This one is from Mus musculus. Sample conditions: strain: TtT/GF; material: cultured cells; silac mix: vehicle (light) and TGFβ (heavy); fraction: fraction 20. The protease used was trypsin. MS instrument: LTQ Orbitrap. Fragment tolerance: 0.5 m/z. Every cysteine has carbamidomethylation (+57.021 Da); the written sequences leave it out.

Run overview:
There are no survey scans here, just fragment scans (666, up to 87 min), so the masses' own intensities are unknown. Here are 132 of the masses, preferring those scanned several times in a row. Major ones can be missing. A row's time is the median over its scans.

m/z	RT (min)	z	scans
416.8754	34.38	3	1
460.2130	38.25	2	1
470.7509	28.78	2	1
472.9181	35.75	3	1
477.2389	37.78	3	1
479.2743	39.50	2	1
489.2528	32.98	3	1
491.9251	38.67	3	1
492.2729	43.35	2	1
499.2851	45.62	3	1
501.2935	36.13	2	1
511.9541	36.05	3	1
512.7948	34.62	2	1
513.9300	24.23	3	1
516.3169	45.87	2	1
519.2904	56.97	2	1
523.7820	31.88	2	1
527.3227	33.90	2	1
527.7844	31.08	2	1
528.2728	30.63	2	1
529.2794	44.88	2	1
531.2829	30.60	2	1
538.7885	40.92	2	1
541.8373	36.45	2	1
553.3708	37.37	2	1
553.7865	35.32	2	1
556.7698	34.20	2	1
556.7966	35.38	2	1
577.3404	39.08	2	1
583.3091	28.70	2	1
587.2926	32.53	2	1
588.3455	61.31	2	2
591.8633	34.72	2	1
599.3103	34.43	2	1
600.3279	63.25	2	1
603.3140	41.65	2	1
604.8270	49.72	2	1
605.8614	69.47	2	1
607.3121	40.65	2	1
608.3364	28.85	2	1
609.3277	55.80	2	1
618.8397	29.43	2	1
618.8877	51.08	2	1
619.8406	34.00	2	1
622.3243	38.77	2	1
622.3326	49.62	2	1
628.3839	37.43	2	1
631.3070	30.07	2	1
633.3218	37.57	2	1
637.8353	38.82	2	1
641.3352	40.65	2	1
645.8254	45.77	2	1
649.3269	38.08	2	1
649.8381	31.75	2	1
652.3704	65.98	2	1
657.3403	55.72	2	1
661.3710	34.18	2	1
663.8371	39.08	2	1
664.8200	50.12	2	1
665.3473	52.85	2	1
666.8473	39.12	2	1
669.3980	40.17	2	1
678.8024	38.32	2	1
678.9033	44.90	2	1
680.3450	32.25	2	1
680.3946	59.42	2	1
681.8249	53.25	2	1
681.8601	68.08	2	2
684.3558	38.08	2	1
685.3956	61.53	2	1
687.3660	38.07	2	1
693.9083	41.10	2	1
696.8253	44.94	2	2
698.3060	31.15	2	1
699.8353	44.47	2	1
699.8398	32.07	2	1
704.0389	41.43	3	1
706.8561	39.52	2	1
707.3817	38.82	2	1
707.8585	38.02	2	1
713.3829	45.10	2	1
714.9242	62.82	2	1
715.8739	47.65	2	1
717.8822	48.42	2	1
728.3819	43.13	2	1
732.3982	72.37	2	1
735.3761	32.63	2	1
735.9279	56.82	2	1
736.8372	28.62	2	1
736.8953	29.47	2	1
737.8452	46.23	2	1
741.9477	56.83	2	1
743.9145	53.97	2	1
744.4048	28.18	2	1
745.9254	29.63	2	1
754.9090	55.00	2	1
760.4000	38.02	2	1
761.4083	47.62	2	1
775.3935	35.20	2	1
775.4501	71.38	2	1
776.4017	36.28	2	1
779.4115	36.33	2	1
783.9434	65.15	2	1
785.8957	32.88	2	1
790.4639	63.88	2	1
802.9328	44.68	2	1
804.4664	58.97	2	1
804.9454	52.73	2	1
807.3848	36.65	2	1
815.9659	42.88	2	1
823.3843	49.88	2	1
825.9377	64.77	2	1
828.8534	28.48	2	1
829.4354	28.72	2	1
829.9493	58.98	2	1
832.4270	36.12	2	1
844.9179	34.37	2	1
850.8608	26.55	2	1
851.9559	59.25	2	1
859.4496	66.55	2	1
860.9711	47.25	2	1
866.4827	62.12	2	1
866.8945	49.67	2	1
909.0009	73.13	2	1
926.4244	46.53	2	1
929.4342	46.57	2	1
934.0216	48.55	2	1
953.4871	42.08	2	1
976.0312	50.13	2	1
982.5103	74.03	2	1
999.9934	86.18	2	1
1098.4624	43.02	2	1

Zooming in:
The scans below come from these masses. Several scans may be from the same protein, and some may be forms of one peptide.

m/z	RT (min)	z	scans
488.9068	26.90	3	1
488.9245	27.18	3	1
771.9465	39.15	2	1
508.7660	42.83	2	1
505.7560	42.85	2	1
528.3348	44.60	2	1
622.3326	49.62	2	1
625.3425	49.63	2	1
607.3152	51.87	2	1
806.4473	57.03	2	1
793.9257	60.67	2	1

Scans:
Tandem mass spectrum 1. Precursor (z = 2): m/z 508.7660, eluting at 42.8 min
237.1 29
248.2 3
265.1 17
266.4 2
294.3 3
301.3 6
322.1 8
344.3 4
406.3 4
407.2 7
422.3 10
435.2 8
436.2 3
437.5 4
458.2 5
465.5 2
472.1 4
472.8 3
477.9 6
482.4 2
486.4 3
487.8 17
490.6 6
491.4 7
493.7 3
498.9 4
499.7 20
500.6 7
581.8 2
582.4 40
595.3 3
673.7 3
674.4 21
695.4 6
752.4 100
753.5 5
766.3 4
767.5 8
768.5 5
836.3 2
Interpreted peaks: 294.3 (y2); 422.3 (y4); 582.4 (y5); 752.4 (y7); 265.1 (b2); 322.1 (b3); 435.2 (b4); 595.3 (b5); 237.1 (a2); 407.2 (a4); 499.7 (precursor-H2O++); 436.2 (b4 M+1); 753.5 (y7 M+1)
Potential peptides:
* TYGICGAIR(+6) [secure]
From: Small ribosomal subunit protein eS21 (Rps21, Q9CQR2)

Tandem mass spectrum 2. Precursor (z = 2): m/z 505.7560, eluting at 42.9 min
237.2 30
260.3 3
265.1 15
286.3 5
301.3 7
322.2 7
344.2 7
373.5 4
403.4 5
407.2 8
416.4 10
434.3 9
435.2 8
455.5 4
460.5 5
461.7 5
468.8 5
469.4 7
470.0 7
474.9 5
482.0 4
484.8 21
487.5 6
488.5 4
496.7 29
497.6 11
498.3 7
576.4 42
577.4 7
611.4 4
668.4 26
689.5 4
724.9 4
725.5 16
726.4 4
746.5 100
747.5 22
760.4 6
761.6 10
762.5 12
Relative to scan 1, the neutral mass is about 6.02 Da lighter. Shared peaks include scan 1's b2 and b3. Moved by the same mass: scan 1's y4 to 416.4, y5 to 576.4, y7 to 746.5.
Interpreted peaks: 416.4 (y4); 576.4 (y5); 689.5 (y6); 746.5 (y7); 265.1 (b2); 322.2 (b3); 237.2 (a2); 496.7 (precursor-H2O++); 747.5 (y7 M+1)
Potential peptides:
* TYGICGAIR [secure]
From: Small ribosomal subunit protein eS21 (Rps21, Q9CQR2)

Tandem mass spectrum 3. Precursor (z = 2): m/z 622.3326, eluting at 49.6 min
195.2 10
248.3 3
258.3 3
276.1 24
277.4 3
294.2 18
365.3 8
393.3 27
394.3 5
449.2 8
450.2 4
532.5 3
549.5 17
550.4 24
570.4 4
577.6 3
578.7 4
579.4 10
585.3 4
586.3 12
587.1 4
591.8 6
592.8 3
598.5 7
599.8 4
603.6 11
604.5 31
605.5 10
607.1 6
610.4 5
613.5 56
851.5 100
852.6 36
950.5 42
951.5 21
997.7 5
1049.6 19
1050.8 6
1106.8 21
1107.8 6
Interpreted peaks: 570.4 (y4); 851.5 (y7); 950.5 (y8); 1049.6 (y9); 1106.8 (y10); 195.2 (b2); 294.2 (b3); 393.3 (b4); 603.6 (b6); 276.1 (b3-H2O); 585.3 (b6-H2O); 365.3 (a4); 613.5 (precursor-H2O++); 394.3 (b4 M+1); 852.6 (y7 M+1); 951.5 (y8 M+1); 1050.8 (y9 M+1); 1107.8 (y10 M+1)
Potential peptides:
* HGVVPLATYMR [secure]
From: Large ribosomal subunit protein eL21 (Rpl21, O09167)

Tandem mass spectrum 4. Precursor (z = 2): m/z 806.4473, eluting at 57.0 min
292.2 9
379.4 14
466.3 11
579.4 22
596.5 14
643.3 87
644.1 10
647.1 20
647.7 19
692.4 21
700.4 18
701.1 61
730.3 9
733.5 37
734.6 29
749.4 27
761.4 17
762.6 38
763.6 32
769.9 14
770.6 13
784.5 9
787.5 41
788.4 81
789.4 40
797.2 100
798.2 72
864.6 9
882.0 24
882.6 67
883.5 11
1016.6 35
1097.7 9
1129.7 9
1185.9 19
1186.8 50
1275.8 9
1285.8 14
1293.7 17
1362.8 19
Interpreted peaks: 882.6 (y7); 1016.6 (y8); 1129.7 (y9); 1186.8 (y10); 1285.8 (y11); 643.3 (y11++); 701.1 (y12++); 749.4 (y13++); 596.5 (b6); 730.3 (b7); 1275.8 (b11); 1362.8 (b12); 864.6 (y7-H2O); 466.3 (b5-NH3); 579.4 (b6-NH3); 797.2 (precursor-H2O++); 883.5 (y7 M+1)
Potential peptides:
* NPDVGLK(+6)PVWYSPK(+6) [secure]
From: Bifunctional glutamate/proline--tRNA ligase (Eprs1, Q8CGC7)

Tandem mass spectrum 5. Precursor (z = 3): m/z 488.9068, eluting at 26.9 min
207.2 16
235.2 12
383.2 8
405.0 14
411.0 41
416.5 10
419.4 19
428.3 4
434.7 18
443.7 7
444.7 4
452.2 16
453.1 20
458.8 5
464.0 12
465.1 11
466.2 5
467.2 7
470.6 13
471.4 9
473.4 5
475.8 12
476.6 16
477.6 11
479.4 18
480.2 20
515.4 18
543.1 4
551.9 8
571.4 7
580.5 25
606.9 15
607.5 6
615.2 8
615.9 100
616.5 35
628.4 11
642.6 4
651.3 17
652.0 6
Interpreted peaks: 428.3 (y3); 515.4 (y4); 628.4 (y5); 383.2 (y6++); 551.9 (y9++); 580.5 (y10++); 615.9 (y11++); 411.0 (y11+++); 651.3 (y12++); 235.2 (b2); 419.4 (b8++); 475.8 (b9++); 571.4 (y10-H2O++); 207.2 (a2)
Potential peptides:
* YAAGHTVHLSSCR(+6) [secure]
From: Fibulin-2 (Fbln2, P37889)

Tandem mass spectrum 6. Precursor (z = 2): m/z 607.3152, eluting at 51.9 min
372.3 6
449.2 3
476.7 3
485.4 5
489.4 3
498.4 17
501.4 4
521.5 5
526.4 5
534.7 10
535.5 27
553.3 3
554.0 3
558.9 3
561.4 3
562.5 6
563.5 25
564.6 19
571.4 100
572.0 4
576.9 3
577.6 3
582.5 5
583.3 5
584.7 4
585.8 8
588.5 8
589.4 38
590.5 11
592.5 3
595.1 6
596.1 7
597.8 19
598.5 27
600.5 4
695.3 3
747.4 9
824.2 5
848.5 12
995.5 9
Interpreted peaks: 372.3 (y3); 501.4 (y4); 600.5 (y5); 747.4 (y6); 848.5 (y7); 995.5 (y8); 498.4 (y8++); 582.5 (y5-H2O); 583.3 (y5-NH3); 449.2 (b4-H2O); 695.3 (b6-H2O); 598.5 (precursor-H2O++)
Potential peptides:
* SMFTFVEKPK [probable]

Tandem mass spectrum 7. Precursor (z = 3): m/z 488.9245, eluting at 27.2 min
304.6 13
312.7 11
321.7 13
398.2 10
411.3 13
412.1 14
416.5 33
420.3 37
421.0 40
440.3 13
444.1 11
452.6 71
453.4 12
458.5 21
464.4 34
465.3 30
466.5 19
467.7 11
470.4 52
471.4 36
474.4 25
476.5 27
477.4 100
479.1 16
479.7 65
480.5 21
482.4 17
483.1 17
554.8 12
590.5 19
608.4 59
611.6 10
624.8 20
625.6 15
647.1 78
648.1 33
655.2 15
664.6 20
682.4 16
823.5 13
Interpreted peaks: 440.3 (y3); 608.4 (y5); 823.5 (y7); 664.6 (y12++); 321.7 (b6++); 554.8 (b11-H2O++); 483.1 (precursor-H2O+++)
Potential peptides:
* HGK(+6)PTDNTPATWK(+6) [outside chance]
From: H/ACA ribonucleoprotein complex subunit DKC1 (Dkc1, Q9ESX5), if the peptide is right

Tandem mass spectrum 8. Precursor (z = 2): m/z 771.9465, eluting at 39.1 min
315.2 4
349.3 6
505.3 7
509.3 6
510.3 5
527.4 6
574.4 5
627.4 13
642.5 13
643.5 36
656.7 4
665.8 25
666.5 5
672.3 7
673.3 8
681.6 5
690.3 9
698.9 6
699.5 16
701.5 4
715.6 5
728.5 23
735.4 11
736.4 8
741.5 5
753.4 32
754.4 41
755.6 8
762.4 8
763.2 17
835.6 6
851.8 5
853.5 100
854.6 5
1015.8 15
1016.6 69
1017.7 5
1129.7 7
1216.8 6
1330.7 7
Interpreted peaks: 349.3 (y3); 627.4 (y6); 853.5 (y8); 1016.6 (y9); 1129.7 (y10); 1216.8 (y11); 1330.7 (y12); 665.8 (y12++); 715.6 (y13++); 527.4 (b5); 690.3 (b6); 835.6 (y8-H2O); 509.3 (b5-H2O); 672.3 (b6-H2O); 673.3 (b6-NH3); 763.2 (precursor-H2O++); 854.6 (y8 M+1); 1017.7 (y9 M+1)
Potential peptides:
* LVNSLYPEGSK(+6)PVK(+6) [secure]
From: Transgelin (Tagln, P37804)

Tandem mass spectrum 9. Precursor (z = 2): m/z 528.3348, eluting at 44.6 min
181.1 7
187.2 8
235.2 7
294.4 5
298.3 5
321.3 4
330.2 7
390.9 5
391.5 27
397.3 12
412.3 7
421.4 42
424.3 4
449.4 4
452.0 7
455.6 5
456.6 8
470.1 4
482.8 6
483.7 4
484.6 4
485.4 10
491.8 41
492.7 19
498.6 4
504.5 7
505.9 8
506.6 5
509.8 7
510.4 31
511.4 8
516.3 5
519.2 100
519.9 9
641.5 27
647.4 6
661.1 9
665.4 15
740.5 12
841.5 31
Interpreted peaks: 181.1 (y1); 294.4 (y2); 641.5 (y5); 321.3 (y5++); 740.5 (y6); 841.5 (y7); 421.4 (y7++); 665.4 (b6); 298.3 (b3-H2O); 397.3 (b4-H2O); 510.4 (b5-H2O); 647.4 (b6-H2O); 187.2 (a2); 519.2 (precursor-H2O++)
Potential peptides:
* TLTVLHPLR(+6) [secure]
From: Protein YIPF5 (Yipf5, Q9EQQ2)

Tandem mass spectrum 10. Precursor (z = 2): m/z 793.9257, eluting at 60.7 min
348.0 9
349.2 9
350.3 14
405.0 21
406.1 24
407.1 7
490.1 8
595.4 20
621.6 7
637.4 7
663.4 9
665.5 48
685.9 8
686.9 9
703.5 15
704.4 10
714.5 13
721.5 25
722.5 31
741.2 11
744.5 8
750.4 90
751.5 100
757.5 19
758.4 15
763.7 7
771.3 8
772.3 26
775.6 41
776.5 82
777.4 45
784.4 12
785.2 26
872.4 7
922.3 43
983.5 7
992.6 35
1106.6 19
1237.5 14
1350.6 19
Interpreted peaks: 665.5 (y7); 992.6 (y10); 1106.6 (y11); 1237.5 (y12); 1350.6 (y13); 744.5 (y14++); 350.3 (b3); 595.4 (b5); 922.3 (b8); 785.2 (precursor-H2O++)
Potential peptides:
* VHLMNPMVPGLTGSK(+6) [probable]
From: Tyrosine--tRNA ligase, cytoplasmic (Yars1, Q91WQ3)

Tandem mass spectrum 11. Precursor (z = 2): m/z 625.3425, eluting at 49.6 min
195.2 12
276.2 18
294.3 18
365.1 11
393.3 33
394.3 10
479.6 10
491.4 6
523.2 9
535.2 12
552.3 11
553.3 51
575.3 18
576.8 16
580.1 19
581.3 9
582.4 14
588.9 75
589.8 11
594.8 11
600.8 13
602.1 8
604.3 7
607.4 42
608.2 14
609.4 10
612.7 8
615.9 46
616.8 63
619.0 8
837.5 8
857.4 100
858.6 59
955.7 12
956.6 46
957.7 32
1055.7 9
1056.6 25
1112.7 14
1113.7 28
Compared with scan 3, the neutral mass is about 6.02 Da heavier. The peaks in common include scan 3's b2 and b4. Moved by the same mass: that scan's y7 to 857.4, y8 to 956.6, y9 to 1055.7, y10 to 1112.7.
Interpreted peaks: 857.4 (y7); 956.6 (y8); 1055.7 (y9); 1112.7 (y10); 195.2 (b2); 393.3 (b4); 276.2 (b3-H2O); 294.3 (b3 or y2-H2O); 616.8 (precursor-H2O++); 394.3 (b4 M+1); 858.6 (y7 M+1); 957.7 (y8 M+1)
Potential peptides:
* HGVVPLATYMR(+6) [secure]
From: Large ribosomal subunit protein eL21 (Rpl21, O09167)

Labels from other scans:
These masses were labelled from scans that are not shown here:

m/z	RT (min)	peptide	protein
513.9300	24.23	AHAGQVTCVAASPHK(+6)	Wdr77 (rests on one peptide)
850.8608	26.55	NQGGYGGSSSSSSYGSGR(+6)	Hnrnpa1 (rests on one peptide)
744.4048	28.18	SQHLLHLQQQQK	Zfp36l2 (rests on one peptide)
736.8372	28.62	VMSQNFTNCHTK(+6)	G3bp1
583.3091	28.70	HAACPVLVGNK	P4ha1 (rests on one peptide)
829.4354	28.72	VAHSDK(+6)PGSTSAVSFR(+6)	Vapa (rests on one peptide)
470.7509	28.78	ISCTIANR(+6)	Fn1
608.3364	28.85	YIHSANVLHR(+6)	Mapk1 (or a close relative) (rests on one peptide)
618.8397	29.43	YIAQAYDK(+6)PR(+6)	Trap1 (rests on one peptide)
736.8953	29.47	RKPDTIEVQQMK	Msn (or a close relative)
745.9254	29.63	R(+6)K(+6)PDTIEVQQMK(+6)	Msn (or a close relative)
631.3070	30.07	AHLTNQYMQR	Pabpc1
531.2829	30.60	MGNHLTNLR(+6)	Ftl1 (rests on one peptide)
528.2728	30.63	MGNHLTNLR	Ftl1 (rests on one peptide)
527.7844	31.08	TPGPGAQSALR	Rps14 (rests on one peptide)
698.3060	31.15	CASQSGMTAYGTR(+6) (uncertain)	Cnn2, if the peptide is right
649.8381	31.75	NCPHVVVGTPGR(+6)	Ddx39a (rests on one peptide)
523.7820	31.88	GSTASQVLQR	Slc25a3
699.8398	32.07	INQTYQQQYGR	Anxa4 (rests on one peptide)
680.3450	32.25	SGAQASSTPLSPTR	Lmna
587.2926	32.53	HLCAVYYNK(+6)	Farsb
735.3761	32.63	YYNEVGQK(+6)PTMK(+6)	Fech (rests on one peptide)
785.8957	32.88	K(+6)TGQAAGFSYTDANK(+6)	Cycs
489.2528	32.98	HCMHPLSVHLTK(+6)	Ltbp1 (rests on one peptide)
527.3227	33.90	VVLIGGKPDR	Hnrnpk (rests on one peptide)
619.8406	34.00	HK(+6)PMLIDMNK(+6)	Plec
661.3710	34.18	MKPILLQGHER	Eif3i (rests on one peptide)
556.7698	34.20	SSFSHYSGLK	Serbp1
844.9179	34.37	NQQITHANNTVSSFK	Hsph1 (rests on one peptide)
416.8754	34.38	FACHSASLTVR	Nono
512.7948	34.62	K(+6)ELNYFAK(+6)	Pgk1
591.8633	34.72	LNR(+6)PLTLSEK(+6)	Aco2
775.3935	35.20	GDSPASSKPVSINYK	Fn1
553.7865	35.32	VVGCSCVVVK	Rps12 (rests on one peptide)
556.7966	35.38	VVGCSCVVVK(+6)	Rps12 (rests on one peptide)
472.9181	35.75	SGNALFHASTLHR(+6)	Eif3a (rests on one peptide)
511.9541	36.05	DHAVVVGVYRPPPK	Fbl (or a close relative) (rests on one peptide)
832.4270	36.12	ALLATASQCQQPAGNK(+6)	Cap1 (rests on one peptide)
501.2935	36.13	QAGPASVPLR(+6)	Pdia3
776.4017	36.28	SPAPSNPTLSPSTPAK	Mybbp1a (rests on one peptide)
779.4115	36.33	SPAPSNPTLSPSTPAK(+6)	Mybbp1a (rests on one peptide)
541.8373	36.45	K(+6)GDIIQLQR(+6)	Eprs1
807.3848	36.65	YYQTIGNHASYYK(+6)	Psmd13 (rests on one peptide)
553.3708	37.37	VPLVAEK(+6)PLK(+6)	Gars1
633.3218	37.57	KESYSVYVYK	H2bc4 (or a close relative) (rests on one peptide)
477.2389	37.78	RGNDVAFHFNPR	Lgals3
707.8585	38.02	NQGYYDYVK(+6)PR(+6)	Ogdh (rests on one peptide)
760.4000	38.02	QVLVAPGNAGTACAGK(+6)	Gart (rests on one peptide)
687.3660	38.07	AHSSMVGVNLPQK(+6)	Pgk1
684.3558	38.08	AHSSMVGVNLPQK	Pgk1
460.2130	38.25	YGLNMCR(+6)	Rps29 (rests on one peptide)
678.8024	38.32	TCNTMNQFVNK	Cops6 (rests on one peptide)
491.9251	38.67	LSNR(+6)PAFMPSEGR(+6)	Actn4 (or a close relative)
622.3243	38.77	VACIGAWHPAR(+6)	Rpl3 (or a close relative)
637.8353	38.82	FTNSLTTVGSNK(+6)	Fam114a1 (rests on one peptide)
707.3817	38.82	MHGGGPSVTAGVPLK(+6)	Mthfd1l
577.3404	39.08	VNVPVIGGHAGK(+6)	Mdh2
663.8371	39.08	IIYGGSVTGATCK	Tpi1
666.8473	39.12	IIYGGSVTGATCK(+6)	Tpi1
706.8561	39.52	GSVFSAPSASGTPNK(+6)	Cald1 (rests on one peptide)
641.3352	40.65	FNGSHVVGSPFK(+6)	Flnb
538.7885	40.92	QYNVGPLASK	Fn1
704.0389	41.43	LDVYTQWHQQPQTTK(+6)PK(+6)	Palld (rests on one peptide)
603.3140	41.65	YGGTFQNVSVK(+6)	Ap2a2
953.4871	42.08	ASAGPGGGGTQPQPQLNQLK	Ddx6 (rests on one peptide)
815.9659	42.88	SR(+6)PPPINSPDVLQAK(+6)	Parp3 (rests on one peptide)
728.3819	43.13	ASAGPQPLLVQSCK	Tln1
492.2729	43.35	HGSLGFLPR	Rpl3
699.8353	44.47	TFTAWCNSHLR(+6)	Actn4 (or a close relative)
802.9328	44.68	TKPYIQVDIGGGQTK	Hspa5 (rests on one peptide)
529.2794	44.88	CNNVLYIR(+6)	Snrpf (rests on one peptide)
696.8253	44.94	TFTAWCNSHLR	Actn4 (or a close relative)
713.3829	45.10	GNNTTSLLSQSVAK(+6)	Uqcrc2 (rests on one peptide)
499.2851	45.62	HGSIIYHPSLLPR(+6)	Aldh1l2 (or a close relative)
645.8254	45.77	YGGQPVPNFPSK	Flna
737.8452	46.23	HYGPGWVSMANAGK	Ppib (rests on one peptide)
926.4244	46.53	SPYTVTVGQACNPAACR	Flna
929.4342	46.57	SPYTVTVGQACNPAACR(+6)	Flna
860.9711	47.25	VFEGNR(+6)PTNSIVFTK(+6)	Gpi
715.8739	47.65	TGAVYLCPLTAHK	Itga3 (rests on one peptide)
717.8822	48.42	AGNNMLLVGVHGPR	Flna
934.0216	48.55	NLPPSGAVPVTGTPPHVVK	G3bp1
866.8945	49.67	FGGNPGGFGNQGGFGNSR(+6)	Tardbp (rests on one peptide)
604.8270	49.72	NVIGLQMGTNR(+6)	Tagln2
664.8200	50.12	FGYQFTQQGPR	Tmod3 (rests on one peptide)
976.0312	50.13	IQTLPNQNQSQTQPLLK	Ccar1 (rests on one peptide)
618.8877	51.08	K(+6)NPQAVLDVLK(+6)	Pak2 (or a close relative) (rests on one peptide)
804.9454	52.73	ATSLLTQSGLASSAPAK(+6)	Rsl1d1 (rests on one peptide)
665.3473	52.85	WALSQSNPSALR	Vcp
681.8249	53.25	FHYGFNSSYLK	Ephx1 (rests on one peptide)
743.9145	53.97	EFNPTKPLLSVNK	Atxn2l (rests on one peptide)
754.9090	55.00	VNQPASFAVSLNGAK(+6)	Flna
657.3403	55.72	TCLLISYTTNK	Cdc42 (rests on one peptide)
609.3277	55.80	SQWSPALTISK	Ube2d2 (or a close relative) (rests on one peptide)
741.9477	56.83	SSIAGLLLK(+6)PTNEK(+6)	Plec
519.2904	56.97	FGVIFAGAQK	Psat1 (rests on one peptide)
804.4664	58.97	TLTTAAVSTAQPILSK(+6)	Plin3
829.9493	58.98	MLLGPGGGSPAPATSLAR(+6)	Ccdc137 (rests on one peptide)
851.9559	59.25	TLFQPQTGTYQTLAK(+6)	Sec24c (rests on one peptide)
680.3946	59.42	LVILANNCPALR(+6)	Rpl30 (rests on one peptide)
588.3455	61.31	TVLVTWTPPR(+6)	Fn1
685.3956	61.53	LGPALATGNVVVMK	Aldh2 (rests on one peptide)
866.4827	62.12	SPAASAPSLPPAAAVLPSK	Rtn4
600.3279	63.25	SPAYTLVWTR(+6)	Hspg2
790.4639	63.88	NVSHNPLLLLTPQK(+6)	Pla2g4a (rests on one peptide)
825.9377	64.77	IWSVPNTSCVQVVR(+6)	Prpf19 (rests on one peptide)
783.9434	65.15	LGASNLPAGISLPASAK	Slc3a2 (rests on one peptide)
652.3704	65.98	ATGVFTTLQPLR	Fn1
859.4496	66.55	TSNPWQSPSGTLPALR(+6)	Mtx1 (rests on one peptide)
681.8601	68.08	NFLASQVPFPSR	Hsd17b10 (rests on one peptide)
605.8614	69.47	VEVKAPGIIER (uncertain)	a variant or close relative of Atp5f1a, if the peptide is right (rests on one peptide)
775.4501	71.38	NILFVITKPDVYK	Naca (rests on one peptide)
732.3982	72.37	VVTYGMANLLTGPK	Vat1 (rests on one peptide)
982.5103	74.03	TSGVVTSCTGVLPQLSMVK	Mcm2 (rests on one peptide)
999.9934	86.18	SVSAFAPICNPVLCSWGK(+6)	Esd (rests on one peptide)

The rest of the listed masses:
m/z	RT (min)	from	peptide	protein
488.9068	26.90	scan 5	YAAGHTVHLSSCR(+6)	Fbln2
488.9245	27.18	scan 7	HGK(+6)PTDNTPATWK(+6) (only a guess)	Dkc1, if the peptide is right
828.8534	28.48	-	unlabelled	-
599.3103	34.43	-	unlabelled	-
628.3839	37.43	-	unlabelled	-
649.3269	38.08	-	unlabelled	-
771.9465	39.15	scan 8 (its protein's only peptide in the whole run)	LVNSLYPEGSK(+6)PVK(+6)	Tagln (rests on one peptide)
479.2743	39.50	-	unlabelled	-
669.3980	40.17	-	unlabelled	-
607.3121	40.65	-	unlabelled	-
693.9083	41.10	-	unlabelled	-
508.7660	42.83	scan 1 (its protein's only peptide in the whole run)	TYGICGAIR(+6)	Rps21 (rests on one peptide)
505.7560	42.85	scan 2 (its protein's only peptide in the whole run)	TYGICGAIR	Rps21 (rests on one peptide)
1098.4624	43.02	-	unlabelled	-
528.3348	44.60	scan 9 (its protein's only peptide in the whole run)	TLTVLHPLR(+6)	Yipf5 (rests on one peptide)
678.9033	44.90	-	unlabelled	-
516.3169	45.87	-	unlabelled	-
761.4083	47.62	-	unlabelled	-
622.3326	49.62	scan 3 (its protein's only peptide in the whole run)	HGVVPLATYMR	Rpl21 (rests on one peptide)
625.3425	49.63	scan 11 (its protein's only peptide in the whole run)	HGVVPLATYMR(+6)	Rpl21 (rests on one peptide)
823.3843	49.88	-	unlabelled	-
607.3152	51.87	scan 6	SMFTFVEKPK	-
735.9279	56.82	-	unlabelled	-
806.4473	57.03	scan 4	NPDVGLK(+6)PVWYSPK(+6)	Eprs1
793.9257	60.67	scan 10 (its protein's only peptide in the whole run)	VHLMNPMVPGLTGSK(+6)	Yars1 (rests on one peptide)
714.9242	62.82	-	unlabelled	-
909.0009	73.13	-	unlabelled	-